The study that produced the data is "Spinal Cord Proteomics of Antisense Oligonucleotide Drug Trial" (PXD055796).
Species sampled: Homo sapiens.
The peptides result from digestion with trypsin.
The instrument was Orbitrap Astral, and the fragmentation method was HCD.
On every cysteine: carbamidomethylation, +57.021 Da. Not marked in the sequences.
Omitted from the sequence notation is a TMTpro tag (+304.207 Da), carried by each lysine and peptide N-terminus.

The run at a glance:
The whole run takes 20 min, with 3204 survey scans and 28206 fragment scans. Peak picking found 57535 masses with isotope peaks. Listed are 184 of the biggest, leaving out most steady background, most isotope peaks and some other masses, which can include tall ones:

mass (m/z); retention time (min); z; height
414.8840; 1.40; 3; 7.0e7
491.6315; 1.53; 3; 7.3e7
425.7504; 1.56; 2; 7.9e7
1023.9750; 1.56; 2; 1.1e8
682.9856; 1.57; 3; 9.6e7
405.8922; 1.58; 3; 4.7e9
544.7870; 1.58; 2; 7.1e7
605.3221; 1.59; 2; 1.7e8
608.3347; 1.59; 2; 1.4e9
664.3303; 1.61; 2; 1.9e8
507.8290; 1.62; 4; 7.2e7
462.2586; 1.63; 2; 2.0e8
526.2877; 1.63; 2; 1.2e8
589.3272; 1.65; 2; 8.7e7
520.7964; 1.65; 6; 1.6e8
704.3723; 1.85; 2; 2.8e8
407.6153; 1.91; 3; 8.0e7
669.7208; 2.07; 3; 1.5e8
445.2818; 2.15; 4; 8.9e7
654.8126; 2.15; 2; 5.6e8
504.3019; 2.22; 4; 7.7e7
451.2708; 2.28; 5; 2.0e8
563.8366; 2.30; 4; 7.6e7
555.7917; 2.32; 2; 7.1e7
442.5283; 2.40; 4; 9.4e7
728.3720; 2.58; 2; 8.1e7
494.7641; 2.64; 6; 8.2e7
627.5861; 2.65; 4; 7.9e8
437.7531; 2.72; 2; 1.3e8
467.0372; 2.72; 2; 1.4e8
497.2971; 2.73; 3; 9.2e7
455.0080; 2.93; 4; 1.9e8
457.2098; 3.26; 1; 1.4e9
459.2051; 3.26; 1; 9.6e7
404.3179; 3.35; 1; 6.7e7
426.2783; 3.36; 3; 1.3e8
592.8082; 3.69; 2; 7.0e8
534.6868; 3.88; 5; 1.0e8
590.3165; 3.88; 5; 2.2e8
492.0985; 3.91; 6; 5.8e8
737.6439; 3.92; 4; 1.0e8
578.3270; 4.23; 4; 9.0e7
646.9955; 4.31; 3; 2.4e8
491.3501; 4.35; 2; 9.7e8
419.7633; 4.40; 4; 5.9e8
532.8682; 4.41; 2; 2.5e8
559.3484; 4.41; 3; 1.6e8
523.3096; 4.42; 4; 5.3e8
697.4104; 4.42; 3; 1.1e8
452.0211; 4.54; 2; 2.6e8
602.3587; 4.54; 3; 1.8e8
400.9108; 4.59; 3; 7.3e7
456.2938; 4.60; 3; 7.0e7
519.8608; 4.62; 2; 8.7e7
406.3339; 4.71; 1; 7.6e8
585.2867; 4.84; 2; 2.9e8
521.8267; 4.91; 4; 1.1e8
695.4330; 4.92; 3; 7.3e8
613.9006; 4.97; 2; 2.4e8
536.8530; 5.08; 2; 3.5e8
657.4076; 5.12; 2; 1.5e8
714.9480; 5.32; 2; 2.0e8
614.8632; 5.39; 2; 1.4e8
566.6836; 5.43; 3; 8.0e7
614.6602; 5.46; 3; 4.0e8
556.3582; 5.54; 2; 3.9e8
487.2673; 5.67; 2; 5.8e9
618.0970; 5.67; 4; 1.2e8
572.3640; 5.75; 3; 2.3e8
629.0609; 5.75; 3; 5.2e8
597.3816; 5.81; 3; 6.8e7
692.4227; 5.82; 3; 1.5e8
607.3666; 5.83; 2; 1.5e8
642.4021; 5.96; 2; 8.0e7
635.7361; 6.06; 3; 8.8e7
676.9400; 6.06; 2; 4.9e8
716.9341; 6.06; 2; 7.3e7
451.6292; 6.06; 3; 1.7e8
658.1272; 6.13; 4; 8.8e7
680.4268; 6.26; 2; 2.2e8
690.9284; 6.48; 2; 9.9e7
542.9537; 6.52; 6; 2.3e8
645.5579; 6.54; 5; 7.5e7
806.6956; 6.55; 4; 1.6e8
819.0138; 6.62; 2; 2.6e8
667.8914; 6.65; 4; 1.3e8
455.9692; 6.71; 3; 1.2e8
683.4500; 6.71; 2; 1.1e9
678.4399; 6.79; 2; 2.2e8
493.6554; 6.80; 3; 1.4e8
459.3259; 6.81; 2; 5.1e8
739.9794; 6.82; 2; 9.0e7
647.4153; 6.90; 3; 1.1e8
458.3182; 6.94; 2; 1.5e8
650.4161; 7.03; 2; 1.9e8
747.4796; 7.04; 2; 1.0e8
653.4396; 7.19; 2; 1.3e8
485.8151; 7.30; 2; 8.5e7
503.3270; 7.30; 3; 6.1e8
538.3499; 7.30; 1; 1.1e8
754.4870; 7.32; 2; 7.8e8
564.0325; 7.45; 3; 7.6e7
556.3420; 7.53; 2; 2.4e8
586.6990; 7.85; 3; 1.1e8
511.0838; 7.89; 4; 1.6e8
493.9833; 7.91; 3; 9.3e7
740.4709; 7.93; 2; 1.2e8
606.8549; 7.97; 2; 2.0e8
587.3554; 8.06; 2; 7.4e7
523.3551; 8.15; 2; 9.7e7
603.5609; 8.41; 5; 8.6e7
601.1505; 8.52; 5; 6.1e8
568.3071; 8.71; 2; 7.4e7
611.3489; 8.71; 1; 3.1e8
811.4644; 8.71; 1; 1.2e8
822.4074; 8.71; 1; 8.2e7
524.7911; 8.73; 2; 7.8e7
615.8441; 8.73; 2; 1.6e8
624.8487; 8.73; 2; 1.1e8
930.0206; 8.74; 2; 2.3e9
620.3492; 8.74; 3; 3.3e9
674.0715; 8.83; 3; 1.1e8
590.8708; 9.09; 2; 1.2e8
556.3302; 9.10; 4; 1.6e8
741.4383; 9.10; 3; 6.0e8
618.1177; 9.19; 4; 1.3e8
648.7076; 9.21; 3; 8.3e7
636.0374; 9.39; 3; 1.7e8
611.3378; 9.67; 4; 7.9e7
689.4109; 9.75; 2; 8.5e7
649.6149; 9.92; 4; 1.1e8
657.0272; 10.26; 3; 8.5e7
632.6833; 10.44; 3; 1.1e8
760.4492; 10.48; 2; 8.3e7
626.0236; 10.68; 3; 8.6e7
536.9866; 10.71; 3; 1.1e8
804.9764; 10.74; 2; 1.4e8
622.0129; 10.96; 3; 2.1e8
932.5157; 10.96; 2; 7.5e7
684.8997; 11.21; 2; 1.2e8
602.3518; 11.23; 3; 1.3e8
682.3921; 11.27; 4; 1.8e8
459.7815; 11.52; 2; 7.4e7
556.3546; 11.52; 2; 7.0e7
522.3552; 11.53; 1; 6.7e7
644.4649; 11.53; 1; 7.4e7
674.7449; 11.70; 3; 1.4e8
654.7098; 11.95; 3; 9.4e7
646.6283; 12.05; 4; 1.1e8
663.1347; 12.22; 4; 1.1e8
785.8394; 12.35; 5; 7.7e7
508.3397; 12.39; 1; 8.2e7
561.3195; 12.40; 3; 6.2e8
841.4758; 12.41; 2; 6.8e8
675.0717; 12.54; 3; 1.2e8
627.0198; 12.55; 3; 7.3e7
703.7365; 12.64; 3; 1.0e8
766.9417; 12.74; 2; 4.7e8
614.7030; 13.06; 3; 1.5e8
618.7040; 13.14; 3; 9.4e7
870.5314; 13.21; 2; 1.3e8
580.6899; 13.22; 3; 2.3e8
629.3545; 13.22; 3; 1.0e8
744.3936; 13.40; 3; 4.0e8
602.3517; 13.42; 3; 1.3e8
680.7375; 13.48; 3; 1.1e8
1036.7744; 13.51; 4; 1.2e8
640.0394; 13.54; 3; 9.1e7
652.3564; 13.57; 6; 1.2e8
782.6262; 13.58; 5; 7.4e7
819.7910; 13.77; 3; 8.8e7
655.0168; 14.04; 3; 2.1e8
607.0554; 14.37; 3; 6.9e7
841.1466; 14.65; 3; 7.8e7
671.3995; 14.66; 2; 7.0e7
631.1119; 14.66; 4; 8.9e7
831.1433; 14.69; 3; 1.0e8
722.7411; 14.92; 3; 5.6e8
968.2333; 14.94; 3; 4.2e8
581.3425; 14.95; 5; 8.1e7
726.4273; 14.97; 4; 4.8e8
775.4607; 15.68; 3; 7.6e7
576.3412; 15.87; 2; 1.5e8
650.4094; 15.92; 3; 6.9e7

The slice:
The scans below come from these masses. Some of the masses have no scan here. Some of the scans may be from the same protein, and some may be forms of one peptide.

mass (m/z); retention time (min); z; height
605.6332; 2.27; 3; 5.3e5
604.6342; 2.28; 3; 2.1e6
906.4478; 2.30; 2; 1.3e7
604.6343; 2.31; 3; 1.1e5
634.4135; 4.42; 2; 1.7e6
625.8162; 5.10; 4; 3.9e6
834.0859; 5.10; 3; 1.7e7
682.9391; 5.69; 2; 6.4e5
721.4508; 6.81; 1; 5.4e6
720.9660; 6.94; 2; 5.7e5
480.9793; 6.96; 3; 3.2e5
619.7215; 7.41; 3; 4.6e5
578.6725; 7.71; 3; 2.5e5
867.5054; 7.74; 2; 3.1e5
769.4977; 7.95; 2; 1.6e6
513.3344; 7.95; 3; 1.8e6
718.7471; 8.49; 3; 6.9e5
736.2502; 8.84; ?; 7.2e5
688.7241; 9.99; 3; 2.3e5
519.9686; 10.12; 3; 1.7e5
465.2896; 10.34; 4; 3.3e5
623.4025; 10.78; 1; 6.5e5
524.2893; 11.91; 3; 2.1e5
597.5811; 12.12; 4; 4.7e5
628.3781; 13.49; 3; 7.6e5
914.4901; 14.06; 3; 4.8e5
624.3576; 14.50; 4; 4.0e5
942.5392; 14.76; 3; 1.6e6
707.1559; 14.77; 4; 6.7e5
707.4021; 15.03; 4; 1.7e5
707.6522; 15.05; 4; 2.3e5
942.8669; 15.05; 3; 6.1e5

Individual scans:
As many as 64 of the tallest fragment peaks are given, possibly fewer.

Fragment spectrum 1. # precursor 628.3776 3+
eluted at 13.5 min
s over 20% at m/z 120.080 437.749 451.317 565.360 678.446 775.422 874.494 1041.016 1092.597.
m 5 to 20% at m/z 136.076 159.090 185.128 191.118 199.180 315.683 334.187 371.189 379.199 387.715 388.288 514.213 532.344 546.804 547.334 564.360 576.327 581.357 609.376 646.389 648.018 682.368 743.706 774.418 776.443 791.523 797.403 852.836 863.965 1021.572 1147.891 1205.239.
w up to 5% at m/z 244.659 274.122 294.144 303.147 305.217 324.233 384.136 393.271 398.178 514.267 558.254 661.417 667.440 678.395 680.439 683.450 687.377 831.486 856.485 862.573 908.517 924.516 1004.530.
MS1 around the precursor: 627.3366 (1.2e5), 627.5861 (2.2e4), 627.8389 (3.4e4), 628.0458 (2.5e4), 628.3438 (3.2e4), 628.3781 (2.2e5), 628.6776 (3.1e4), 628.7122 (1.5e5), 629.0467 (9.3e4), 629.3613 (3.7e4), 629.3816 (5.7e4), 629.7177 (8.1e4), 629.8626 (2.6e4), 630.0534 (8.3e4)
Assignments: {"451.317": "y1", "565.360": "y2", "678.446": "y3", "791.523": "y4", "862.573": "y5", "532.344": "b2", "646.389": "b3", "775.422": "b4", "874.494": "b5", "1021.572": "b6", "1092.597": "b7", "661.417": "y3-NH3", "856.485": "b5-H2O", "1004.530": "b6-NH3", "185.128": "internal AI", "120.080": "immonium F"}
Interpretation: LNNEVFAILNK (99%)

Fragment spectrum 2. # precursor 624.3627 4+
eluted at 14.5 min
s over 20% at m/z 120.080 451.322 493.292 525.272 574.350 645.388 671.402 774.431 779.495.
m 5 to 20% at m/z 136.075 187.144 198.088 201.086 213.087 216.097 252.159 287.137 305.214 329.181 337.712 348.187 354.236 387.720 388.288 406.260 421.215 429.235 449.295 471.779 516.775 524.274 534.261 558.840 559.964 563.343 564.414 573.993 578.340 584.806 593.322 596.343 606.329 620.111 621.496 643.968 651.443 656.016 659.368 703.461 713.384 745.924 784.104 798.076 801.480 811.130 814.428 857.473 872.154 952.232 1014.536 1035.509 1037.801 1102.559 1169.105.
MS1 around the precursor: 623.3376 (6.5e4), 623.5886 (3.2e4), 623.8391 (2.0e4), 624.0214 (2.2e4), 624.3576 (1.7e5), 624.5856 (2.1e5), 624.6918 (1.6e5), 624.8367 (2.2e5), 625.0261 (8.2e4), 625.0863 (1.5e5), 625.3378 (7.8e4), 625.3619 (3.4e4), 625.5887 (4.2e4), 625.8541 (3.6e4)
Assignments: {"451.322": "y1", "564.414": "y2", "651.443": "y3", "779.495": "y4", "406.260": "b1", "574.350": "b3", "645.388": "b4", "774.431": "b5", "801.480": "y12-H2O(2+)", "857.473": "b6-H2O", "620.111": "prec-NH3(4+)", "287.137": "internal GQT", "329.181": "internal LSQ", "305.214": "whole tag"}
Interpretation: TPAAETLSQLGQTLQSLK (90%)

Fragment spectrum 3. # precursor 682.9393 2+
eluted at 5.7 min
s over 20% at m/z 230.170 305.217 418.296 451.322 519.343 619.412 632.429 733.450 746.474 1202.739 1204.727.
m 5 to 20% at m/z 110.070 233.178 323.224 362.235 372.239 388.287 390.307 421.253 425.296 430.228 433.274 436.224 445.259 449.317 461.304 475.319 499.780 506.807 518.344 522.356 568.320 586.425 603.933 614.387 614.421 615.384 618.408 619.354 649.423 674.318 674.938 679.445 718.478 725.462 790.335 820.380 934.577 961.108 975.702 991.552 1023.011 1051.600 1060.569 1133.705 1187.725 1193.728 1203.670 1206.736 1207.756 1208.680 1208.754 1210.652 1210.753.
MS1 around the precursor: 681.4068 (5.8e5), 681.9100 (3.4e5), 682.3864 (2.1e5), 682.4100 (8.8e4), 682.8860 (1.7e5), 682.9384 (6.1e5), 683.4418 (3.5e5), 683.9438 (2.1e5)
Assignments: {"451.322": "y1", "522.356": "y2", "619.412": "y3", "733.450": "y4", "418.296": "b1", "519.343": "b2", "632.429": "b3", "746.474": "b4", "614.421": "b3-H2O", "390.307": "a1", "718.478": "a4"}
Interpretation: LTINPAK (99%)

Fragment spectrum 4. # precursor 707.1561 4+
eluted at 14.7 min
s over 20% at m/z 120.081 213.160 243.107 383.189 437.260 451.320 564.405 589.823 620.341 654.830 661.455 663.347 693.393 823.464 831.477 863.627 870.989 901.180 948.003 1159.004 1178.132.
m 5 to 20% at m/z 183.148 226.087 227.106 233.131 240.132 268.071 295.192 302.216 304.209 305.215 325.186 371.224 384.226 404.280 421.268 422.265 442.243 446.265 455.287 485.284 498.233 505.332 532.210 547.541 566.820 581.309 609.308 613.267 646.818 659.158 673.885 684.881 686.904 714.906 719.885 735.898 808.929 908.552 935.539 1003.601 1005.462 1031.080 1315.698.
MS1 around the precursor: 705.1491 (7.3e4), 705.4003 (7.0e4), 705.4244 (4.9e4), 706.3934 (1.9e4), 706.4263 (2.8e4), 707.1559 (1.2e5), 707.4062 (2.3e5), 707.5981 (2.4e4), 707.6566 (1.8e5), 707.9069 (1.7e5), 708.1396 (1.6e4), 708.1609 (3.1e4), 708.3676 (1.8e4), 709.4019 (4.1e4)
Assignments: {"451.320": "y1", "564.405": "y2", "661.455": "y3", "404.280": "b1", "505.332": "b2", "823.464": "b5", "325.186": "internal NPL", "455.287": "internal IVIE", "120.081": "immonium F", "305.215": "whole tag"}
Interpretation: VTFNGLNQM[Oxidation]IVIELGTNPLK (90%)

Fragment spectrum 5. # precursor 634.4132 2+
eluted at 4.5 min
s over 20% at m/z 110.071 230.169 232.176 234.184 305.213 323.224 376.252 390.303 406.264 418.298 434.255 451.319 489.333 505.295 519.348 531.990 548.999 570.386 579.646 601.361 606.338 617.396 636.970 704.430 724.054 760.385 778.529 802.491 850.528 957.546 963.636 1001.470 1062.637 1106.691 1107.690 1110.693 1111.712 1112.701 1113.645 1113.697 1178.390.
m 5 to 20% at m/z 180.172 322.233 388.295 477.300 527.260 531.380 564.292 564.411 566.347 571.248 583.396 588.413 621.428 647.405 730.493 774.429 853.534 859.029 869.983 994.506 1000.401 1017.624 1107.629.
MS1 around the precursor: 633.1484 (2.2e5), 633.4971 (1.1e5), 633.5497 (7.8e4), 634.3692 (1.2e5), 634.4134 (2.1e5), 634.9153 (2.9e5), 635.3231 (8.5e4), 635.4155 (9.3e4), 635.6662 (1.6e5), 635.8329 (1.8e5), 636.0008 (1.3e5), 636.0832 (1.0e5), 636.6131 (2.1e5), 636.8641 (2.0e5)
Assignments: {"451.319": "y1", "564.411": "y2", "621.428": "y3", "850.528": "y6", "418.298": "b1", "489.333": "b2", "647.405": "b4", "704.430": "b5", "390.303": "a1", "305.213": "whole tag"}
Interpretation: LASAGLK (90%)

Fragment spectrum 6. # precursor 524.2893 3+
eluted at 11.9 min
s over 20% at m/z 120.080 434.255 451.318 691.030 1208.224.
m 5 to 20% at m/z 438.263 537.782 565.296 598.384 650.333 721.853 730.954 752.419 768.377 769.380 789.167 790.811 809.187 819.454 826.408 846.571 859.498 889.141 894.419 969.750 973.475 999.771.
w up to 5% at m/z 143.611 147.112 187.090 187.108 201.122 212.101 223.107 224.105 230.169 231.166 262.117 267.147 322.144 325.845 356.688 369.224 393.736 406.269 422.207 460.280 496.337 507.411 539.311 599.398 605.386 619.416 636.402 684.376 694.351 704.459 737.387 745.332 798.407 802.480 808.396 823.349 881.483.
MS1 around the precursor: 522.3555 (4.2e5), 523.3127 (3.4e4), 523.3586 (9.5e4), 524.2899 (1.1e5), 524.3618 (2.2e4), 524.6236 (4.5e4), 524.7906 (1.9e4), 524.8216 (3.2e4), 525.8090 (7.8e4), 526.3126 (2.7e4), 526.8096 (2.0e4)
Assignments: {"451.318": "y1", "598.384": "y2", "802.480": "y4", "859.498": "y5", "434.255": "b1", "565.296": "b2", "769.380": "b4", "826.408": "b5", "973.475": "b6", "694.351": "b3-H2O", "808.396": "b5-H2O", "684.376": "a3", "798.407": "a5", "262.117": "internal FGG", "120.080": "immonium F"}
Interpretation: EMFGGFFK (99%)

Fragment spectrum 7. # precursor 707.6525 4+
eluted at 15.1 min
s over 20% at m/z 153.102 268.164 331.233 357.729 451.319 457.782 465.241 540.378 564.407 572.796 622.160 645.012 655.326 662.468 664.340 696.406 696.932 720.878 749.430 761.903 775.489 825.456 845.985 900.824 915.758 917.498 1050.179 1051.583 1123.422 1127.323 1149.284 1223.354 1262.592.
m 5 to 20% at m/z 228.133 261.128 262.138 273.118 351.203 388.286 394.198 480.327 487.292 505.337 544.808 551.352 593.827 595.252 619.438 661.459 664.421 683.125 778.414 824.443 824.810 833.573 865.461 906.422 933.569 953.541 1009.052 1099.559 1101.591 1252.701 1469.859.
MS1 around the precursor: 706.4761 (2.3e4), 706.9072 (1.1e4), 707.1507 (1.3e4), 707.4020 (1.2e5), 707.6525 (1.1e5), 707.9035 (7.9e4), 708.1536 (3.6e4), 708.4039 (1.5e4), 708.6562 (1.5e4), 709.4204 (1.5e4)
Assignments: {"451.319": "y1", "564.407": "y2", "661.459": "y3", "331.233": "y3(2+)", "775.489": "y4", "933.569": "y6", "505.337": "b2", "824.443": "b5", "1051.583": "b7", "749.430": "b4-H2O", "662.468": "y3 iso1"}
Interpretation: VTFN[Deamidated]GLNQM[Oxidation]IVIELGTNPLK as its M+1 isotope (45%)

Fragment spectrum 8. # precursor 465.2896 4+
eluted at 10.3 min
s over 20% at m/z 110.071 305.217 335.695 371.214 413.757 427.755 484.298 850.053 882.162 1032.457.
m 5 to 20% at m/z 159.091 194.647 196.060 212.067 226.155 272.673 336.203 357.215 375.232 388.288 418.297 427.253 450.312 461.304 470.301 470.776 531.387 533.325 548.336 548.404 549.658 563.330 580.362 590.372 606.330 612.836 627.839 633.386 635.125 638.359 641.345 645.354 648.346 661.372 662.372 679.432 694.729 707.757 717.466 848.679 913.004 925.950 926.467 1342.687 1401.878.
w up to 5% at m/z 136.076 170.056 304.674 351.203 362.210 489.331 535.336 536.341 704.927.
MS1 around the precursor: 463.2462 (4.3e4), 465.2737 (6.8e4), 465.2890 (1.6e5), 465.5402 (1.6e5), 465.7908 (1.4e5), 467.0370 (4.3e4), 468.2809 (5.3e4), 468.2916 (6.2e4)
Assignments: {"533.325": "b2", "335.695": "b3(2+)", "371.214": "b4(2+)", "427.755": "b5(2+)", "484.298": "b6(2+)", "590.372": "b8(2+)", "548.336": "y2-NH3", "662.372": "y3-NH3", "362.210": "b4-H2O(2+)", "110.071": "immonium H"}
Interpretation: N[Deamidated]LHALILVNNK (95%)

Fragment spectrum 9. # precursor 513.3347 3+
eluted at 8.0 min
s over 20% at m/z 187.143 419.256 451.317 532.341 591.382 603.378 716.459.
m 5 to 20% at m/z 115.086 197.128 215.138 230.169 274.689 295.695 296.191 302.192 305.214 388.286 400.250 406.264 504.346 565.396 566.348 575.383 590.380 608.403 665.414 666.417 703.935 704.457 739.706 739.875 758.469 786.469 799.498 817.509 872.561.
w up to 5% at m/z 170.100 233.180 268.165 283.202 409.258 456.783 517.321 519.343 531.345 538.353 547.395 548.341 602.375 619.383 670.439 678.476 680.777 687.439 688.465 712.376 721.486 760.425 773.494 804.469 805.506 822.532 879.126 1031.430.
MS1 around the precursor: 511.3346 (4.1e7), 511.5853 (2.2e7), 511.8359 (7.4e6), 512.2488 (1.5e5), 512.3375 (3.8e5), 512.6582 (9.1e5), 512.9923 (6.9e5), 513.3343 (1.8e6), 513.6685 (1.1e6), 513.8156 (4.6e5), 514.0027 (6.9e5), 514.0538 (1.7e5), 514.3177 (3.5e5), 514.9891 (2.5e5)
Assignments: {"451.317": "y1", "608.403": "y2", "721.486": "y3", "822.532": "y4", "419.256": "b1", "532.341": "b2", "603.378": "b3", "716.459": "b4", "817.509": "b5", "591.382": "y2-NH3", "296.191": "y2-NH3(2+)", "704.457": "y3-NH3", "805.506": "y4-NH3", "799.498": "b5-H2O", "504.346": "a2", "575.383": "a3", "688.465": "a4", "187.143": "internal IT-CO", "197.128": "internal IT-H2O", "215.138": "internal IT", "305.214": "whole tag"}
Interpretation: NLAITLR[Deamidated]K (90%)

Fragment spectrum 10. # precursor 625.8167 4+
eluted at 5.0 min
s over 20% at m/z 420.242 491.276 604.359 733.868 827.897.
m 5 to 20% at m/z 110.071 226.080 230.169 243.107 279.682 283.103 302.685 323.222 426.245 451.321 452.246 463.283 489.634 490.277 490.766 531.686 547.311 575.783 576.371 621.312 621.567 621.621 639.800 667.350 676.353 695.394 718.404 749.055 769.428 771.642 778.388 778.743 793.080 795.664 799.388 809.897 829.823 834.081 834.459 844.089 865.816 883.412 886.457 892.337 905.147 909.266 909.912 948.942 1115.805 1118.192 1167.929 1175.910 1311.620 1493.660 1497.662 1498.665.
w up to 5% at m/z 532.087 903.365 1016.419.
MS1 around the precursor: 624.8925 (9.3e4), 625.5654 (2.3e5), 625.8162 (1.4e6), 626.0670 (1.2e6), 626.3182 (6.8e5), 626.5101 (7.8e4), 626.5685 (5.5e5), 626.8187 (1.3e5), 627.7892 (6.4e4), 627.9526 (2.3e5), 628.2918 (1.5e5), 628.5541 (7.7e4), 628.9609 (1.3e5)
Assignments: {"451.321": "y1", "695.394": "y3", "426.245": "y4(2+)", "490.766": "y5(2+)", "547.311": "y6(2+)", "676.353": "y8(2+)", "733.868": "y9(2+)", "799.388": "y10(2+)", "827.897": "y11(2+)", "948.942": "y13(2+)", "420.242": "b1", "491.276": "b2", "604.359": "b3", "718.404": "b4", "834.459": "y4-NH3", "667.350": "y8-H2O(2+)", "883.412": "y12-NH3(2+)", "886.457": "b6-NH3", "463.283": "a2", "576.371": "a3", "621.312": "prec-H2O(4+)", "621.567": "prec-NH3(4+)", "834.081": "prec(3+)", "243.107": "internal NQ"}
Interpretation: DAINQGMDEELERDEK (99%)

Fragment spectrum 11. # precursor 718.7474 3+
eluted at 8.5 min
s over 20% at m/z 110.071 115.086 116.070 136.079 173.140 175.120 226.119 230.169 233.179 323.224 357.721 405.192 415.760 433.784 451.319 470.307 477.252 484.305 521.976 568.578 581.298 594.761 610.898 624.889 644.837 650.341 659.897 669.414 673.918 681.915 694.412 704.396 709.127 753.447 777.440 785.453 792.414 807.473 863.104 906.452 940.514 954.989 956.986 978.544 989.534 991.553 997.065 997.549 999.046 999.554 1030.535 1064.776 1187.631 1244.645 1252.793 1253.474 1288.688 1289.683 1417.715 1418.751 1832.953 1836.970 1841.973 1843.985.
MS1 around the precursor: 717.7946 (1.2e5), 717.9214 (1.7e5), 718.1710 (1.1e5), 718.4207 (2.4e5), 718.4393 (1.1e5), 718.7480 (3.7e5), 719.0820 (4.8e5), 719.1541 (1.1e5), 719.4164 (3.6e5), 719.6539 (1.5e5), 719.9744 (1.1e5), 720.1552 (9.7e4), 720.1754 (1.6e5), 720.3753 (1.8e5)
Assignments: {"175.120": "y1", "650.341": "y5", "792.414": "y7", "906.452": "y8", "1187.631": "y11", "1288.688": "y12", "644.837": "y12(2+)", "1417.715": "y13", "433.784": "b2(2+)", "484.305": "b3(2+)", "624.889": "b6(2+)", "681.915": "b7(2+)", "405.192": "internal AFW", "1289.683": "y12 iso1"}
Interpretation: KETPLANAAFWAAR (99%)

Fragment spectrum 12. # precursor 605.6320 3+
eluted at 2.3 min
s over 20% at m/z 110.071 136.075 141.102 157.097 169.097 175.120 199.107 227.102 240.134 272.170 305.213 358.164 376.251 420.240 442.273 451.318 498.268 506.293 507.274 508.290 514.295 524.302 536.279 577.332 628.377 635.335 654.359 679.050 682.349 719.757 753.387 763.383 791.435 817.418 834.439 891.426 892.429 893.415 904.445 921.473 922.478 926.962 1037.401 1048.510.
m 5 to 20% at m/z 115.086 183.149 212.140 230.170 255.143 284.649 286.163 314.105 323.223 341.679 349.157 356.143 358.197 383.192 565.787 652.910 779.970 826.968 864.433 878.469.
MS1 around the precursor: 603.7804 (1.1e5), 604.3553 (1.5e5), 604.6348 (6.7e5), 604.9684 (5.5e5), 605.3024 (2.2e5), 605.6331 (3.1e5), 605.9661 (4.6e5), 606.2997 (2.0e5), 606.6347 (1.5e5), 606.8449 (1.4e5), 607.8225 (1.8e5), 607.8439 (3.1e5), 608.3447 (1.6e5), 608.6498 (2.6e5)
Assignments: {"175.120": "y1", "272.170": "y2", "498.268": "y4", "682.349": "y6", "341.679": "y6(2+)", "753.387": "y7", "921.473": "y9", "376.251": "b1", "536.279": "b2", "891.426": "b5", "255.143": "y2-NH3", "904.445": "y9-NH3", "508.290": "a2", "240.134": "internal PAA", "356.143": "internal PEE", "305.213": "whole tag", "892.429": "b5 iso1", "922.478": "y9 iso1"}
Interpretation: ACPEEPAAPSPEPR as its M+3 isotope (90%)

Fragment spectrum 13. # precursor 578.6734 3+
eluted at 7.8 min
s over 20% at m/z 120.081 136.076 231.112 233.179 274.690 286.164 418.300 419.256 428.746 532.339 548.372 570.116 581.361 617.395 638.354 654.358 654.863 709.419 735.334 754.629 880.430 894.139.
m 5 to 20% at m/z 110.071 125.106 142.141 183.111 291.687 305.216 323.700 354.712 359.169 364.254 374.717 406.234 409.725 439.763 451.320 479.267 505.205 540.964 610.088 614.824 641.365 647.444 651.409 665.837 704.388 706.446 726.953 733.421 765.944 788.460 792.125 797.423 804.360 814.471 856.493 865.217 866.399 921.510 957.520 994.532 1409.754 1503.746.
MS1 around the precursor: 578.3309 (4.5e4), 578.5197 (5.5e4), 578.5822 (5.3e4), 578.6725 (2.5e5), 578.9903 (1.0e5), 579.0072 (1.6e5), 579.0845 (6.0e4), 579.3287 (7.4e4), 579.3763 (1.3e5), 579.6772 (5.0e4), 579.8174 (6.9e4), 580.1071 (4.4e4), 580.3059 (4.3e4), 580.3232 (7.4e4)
Assignments: {"451.320": "y1", "548.372": "y2", "274.690": "y2(2+)", "706.446": "y4", "439.763": "y6(2+)", "418.300": "b1", "581.361": "b2", "709.419": "b3", "856.493": "b4", "617.395": "y3-H2O", "120.081": "immonium F", "136.076": "immonium Y", "305.216": "whole tag"}
Interpretation: IYQFTAASPK (99%)

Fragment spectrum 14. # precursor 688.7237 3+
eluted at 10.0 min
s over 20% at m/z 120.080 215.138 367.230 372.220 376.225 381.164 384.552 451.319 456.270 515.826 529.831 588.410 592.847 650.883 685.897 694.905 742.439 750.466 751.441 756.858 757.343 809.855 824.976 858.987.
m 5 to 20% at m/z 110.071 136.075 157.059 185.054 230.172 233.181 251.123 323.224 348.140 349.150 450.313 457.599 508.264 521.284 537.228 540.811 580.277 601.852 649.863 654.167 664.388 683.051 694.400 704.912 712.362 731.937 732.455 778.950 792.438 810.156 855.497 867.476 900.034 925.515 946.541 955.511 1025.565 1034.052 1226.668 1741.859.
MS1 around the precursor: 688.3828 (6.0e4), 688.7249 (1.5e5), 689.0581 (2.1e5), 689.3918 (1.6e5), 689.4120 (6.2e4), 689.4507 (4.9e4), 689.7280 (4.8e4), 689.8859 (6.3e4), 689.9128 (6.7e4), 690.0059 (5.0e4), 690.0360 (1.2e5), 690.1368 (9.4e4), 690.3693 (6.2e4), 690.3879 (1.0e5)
Assignments: {"215.138": "y2", "529.831": "b4(2+)", "601.852": "b6(2+)", "694.905": "b8(2+)", "751.441": "b9(2+)", "824.976": "b10(2+)", "925.515": "b12(2+)", "592.847": "b6-H2O(2+)", "685.897": "b8-H2O(2+)", "742.439": "b9-H2O(2+)", "683.051": "prec-NH3(3+)", "349.150": "internal FSN", "120.080": "immonium F", "136.075": "immonium Y"}
Interpretation: KASYSGVSLFSNPV (75%)

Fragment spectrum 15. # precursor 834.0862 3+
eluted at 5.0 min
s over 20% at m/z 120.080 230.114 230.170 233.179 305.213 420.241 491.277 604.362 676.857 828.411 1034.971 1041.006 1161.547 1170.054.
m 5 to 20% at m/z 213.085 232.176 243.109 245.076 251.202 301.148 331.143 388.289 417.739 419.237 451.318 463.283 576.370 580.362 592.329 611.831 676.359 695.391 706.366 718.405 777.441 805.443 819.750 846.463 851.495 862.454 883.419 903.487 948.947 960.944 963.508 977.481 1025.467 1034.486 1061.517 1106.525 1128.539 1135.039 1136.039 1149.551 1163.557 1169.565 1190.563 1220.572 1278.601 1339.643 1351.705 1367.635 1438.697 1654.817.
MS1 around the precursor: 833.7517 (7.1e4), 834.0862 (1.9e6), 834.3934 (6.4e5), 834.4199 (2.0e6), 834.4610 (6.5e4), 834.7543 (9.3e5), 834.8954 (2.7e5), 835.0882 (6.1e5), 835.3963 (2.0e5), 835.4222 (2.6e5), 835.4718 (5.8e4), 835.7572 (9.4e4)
Same neutral mass as scan 10, at another charge and at about the same time. The peaks in common include that scan's b1, b2, b3, b4, y1, y3, y8(2+) and y13(2+).
Assignments: {"451.318": "y1", "580.362": "y2", "695.391": "y3", "851.495": "y4", "611.831": "y7(2+)", "1351.705": "y8", "676.359": "y8(2+)", "948.947": "y13(2+)", "1041.006": "y15(2+)", "420.241": "b1", "491.277": "b2", "604.362": "b3", "718.405": "b4", "846.463": "b5", "903.487": "b6", "1149.551": "b8", "1278.601": "b9", "960.944": "b14(2+)", "1025.467": "b15(2+)", "417.739": "y4-NH3(2+)", "963.508": "y5-NH3", "883.419": "y12-NH3(2+)", "463.283": "a2", "576.370": "a3", "828.411": "prec-NH3(3+)", "243.109": "internal NQ", "245.076": "internal DE", "305.213": "whole tag"}
Interpretation: DAINQGMDEELERDEK (99%)

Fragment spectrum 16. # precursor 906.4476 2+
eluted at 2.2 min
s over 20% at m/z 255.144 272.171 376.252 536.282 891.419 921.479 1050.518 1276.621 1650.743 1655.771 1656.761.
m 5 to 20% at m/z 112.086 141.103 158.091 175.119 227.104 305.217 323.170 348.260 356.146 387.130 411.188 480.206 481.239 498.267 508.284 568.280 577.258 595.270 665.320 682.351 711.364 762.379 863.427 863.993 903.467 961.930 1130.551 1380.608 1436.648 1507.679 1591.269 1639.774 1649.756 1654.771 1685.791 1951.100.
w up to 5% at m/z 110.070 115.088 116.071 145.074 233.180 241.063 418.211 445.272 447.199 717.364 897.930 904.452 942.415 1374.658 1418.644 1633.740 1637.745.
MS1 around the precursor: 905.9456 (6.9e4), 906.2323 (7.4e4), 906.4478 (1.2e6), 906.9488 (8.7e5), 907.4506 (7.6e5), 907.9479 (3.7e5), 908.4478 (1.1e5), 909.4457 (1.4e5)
Assignments: {"175.119": "y1", "272.171": "y2", "498.267": "y4", "682.351": "y6", "921.479": "y9", "1050.518": "y10", "1276.621": "y12", "1436.648": "y13", "376.252": "b1", "536.282": "b2", "762.379": "b4", "891.419": "b5", "1130.551": "b8", "158.091": "y1-NH3", "255.144": "y2-NH3", "481.239": "y4-NH3", "665.320": "y6-NH3", "903.467": "y9-H2O", "904.452": "y9-NH3", "1418.644": "y13-H2O", "348.260": "a1", "508.284": "a2", "863.427": "a5", "897.930": "prec-NH3(2+)", "227.104": "internal PE", "356.146": "internal PEE", "411.188": "internal PSPE", "595.270": "internal PEEPAA", "112.086": "immonium R-NH3", "305.217": "whole tag"}
Interpretation: ACPEEPAAPSPEPR (99%)

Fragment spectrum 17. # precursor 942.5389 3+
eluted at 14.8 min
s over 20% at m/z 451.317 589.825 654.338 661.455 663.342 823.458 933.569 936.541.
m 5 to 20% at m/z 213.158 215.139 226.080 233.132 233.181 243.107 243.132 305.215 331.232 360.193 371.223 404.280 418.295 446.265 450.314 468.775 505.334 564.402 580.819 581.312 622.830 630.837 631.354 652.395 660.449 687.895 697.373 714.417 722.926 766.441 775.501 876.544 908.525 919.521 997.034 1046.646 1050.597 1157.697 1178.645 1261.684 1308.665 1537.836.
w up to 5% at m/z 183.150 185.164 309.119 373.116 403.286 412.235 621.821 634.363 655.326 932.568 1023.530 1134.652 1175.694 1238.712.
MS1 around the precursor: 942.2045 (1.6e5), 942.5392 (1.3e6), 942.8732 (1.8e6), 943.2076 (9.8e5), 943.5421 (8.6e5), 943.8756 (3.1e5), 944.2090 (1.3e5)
The same neutral mass as scan 4, in a different charge state and at about the same time. The peaks in common include that scan's b1, b2, b5, y1, y2 and y3.
Assignments: {"451.317": "y1", "564.402": "y2", "661.455": "y3", "331.232": "y3(2+)", "775.501": "y4", "876.544": "y5", "933.569": "y6", "1046.646": "y7", "1175.694": "y8", "404.280": "b1", "505.334": "b2", "652.395": "b3", "766.441": "b4", "823.458": "b5", "936.541": "b6", "1050.597": "b7", "1178.645": "b8", "1537.836": "b11", "1157.697": "y8-H2O", "919.521": "b6-NH3", "1261.684": "b9-CH4SO", "1308.665": "b9-NH3", "185.164": "internal IV-CO", "213.158": "internal IV", "215.139": "internal IE-CO", "243.107": "internal NQ", "243.132": "internal IE", "360.193": "internal M[Oxidation]IV", "305.215": "whole tag"}
Interpretation: VTFNGLNQM[Oxidation]IVIELGTNPLK (99%)

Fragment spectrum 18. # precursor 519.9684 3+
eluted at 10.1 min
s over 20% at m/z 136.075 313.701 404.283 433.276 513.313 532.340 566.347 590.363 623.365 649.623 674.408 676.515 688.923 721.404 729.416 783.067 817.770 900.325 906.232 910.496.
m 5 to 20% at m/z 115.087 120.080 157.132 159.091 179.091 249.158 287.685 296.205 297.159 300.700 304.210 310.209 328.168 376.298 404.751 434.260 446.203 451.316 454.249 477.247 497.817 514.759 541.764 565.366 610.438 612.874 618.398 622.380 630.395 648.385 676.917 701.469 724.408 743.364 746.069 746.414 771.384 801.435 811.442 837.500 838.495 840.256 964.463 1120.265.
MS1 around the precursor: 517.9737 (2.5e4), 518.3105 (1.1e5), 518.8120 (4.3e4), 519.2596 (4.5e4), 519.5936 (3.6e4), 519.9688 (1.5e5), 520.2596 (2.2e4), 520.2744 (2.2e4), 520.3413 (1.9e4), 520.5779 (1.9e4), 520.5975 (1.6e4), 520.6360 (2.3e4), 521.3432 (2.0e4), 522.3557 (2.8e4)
Assignments: {"451.316": "y1", "566.347": "y2", "623.365": "y3", "724.408": "y4", "837.500": "y5", "404.283": "b1", "590.363": "b2", "721.404": "b3", "159.091": "immonium W"}
Interpretation: VWMLTGDK (99%)

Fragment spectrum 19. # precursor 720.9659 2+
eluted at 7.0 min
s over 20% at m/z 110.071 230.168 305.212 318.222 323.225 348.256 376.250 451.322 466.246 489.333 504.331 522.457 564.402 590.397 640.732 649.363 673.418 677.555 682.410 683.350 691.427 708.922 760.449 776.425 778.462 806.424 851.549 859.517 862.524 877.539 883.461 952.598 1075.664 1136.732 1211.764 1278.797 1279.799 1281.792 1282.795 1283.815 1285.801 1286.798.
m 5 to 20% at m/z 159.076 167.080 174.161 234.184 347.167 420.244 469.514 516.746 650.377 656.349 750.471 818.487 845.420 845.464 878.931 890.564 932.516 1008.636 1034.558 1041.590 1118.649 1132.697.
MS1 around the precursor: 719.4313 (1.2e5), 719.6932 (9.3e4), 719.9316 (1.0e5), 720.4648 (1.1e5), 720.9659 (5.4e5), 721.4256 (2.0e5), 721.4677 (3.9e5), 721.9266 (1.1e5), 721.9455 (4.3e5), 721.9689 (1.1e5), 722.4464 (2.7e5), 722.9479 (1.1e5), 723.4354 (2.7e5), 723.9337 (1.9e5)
Assignments: {"451.322": "y1", "564.402": "y2", "851.549": "y5", "952.598": "y6", "376.250": "b1", "489.333": "b2", "691.427": "b4", "778.462": "b5", "673.418": "b4-H2O", "760.449": "b5-H2O", "859.517": "b6-H2O", "348.256": "a1", "750.471": "a5", "305.212": "whole tag"}
Interpretation: ALTTSVLK (99%)

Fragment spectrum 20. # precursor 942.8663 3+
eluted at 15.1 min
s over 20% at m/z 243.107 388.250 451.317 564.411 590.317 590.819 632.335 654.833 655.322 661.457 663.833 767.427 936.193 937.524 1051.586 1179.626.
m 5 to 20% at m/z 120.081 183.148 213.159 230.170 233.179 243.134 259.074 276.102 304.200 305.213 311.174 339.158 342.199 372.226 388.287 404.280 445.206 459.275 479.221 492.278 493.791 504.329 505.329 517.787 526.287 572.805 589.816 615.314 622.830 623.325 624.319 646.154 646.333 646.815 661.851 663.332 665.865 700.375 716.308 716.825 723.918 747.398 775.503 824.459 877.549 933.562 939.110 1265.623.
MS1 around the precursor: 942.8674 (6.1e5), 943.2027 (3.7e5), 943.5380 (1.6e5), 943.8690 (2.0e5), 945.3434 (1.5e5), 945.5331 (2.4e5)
Compared with scan 4, the neutral mass is about 0.98 Da heavier. The peaks in common include that scan's b1, b2, y1, y2 and y3. Moved by the same mass: scan 4's b5 to 824.459.
Assignments: {"451.317": "y1", "564.411": "y2", "661.457": "y3", "775.503": "y4", "388.250": "y4(2+)", "933.562": "y6", "404.280": "b1", "505.329": "b2", "767.427": "b4", "824.459": "b5", "937.524": "b6", "1051.586": "b7", "1179.626": "b8", "342.199": "internal VIE", "120.081": "immonium F", "305.213": "whole tag"}
Interpretation: VTFN[Deamidated]GLNQM[Oxidation]IVIELGTNPLK (98%)

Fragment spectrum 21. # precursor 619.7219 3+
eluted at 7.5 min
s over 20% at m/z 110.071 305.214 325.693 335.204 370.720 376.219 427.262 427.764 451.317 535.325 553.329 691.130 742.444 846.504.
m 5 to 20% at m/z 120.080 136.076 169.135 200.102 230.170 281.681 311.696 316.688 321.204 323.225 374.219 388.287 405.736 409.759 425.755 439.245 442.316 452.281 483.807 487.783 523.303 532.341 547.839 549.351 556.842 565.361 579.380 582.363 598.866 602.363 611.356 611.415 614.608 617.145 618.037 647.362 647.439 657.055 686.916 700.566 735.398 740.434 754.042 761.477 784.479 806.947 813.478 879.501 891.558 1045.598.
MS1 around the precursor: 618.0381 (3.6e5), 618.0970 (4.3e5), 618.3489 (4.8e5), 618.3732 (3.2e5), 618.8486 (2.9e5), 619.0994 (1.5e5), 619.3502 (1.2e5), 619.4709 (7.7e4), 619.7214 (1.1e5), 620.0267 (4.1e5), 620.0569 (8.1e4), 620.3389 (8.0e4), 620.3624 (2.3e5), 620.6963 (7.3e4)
Relative to scan 8, this peptide measures about 0.99 Da lighter. Shifted by that mass, divided by the ion's charge: scan 8's b2 to 532.341, b3(2+) to 335.204, b4(2+) to 370.720, b5(2+) to 427.262, b6(2+) to 483.807.
Assignments: {"451.317": "y1", "565.361": "y2", "891.558": "y5", "532.341": "b2", "335.204": "b3(2+)", "740.434": "b4", "370.720": "b4(2+)", "427.262": "b5(2+)", "483.807": "b6(2+)", "110.071": "immonium H", "305.214": "whole tag"}
Interpretation: NLHALILVNNK (99%)

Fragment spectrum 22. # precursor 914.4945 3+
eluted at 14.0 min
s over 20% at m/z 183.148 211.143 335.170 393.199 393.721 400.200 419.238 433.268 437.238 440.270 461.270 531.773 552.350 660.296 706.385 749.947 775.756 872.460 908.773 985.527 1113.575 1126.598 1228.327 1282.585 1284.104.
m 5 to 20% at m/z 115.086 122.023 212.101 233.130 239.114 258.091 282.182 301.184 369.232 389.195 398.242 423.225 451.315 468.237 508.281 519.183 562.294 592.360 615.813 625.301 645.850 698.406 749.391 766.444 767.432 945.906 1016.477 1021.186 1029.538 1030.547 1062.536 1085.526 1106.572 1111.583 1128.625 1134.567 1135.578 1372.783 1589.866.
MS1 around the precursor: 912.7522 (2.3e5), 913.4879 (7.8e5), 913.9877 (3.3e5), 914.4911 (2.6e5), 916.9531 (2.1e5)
Assignments: {"419.238": "y3", "1029.538": "y10", "1126.598": "y11", "698.406": "y13(2+)", "433.268": "b1", "706.385": "b3", "1062.536": "b6", "1030.547": "y10 iso1"}
Interpretation: QWSPCVAPLRLPGGPTGLQPFR as its M+3 isotope (55%)

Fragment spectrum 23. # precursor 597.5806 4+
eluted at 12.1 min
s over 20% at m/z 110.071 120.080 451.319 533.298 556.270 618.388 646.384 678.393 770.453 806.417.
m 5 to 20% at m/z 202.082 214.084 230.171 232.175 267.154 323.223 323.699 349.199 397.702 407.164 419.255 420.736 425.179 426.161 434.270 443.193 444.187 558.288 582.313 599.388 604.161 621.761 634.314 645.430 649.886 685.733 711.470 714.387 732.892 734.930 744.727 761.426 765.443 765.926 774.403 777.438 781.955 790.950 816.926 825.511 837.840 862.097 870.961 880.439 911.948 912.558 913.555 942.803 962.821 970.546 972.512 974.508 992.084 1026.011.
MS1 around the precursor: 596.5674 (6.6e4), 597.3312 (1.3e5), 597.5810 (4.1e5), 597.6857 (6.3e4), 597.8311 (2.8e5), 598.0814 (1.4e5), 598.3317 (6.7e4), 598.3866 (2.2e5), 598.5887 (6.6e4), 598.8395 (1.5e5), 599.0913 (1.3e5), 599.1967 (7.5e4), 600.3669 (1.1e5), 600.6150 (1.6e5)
Assignments: {"451.319": "y1", "711.470": "y3", "825.511": "y4", "790.950": "y12(2+)", "870.961": "y13(2+)", "419.255": "b1", "533.298": "b2", "646.384": "b3", "806.417": "b4", "781.955": "y12-H2O(2+)", "618.388": "a3", "202.082": "internal SN", "556.270": "internal PSGSNI", "120.080": "immonium F"}
Interpretation: NNLCPSGSNIISNLFK as its M+1 isotope (99%)

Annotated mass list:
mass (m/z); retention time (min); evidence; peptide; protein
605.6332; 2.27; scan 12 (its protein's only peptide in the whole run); ACPEEPAAPSPEPR as its M+3 isotope; KBTBD11 (rests on one peptide)
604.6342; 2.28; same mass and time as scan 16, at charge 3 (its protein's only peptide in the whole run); ACPEEPAAPSPEPR; KBTBD11 (rests on one peptide)
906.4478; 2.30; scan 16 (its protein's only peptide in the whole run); ACPEEPAAPSPEPR; KBTBD11 (rests on one peptide)
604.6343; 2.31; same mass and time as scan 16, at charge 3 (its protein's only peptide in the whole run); ACPEEPAAPSPEPR; KBTBD11 (rests on one peptide)
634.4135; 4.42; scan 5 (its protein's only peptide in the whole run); LASAGLK; ERC2 (rests on one peptide)
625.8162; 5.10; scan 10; DAINQGMDEELERDEK; PDHB
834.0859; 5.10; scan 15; DAINQGMDEELERDEK; PDHB
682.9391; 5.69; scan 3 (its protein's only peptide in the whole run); LTINPAK; CAMK2G (or a close relative) (rests on one peptide)
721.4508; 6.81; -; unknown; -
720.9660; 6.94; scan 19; ALTTSVLK; CD81
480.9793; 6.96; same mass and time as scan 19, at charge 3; ALTTSVLK; CD81
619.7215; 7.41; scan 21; NLHALILVNNK; DCN
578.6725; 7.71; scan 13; IYQFTAASPK; SKAP2
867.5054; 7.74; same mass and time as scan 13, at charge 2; IYQFTAASPK; SKAP2
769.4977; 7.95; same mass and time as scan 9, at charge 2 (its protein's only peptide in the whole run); NLAITLR[Deamidated]K; FMNL2 (or a close relative) (rests on one peptide)
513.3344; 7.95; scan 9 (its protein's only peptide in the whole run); NLAITLR[Deamidated]K; FMNL2 (or a close relative) (rests on one peptide)
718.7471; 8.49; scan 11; KETPLANAAFWAAR; ANKRD29
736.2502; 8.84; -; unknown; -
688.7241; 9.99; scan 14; KASYSGVSLFSNPV (uncertain); DCN, if the peptide is right
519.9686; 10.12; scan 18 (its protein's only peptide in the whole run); VWMLTGDK; ATP9A (rests on one peptide)
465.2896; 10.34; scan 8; N[Deamidated]LHALILVNNK; DCN
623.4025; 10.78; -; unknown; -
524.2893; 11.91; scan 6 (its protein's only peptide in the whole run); EMFGGFFK; SNX5 (rests on one peptide)
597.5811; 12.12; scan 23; NNLCPSGSNIISNLFK as its M+1 isotope; CD81
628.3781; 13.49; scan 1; LNNEVFAILNK; CYFIP2
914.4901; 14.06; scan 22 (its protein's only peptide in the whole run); QWSPCVAPLRLPGGPTGLQPFR as its M+3 isotope (uncertain); KBTBD11, if the peptide is right (rests on one peptide)
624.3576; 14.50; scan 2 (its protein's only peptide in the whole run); TPAAETLSQLGQTLQSLK; NPTX1 (rests on one peptide)
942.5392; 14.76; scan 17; VTFNGLNQM[Oxidation]IVIELGTNPLK; DCN
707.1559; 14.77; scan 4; VTFNGLNQM[Oxidation]IVIELGTNPLK; DCN
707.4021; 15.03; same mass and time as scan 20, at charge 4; VTFN[Deamidated]GLNQM[Oxidation]IVIELGTNPLK; DCN
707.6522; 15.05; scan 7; VTFN[Deamidated]GLNQM[Oxidation]IVIELGTNPLK as its M+1 isotope (only a guess); DCN, if the peptide is right
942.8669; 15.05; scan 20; VTFN[Deamidated]GLNQM[Oxidation]IVIELGTNPLK; DCN

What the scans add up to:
- Scans 4, 8, 17, 20 and 21: 2 peptides of Decorin (DCN, P07585). These scans cover residues 106-116 and 168-187 of its 359 residues. Scans 7 and 14 may belong here too.
- Scans 19 and 23: 2 peptides of CD81 antigen (CD81, P60033). These scans cover residues 164-187 of its 236 residues.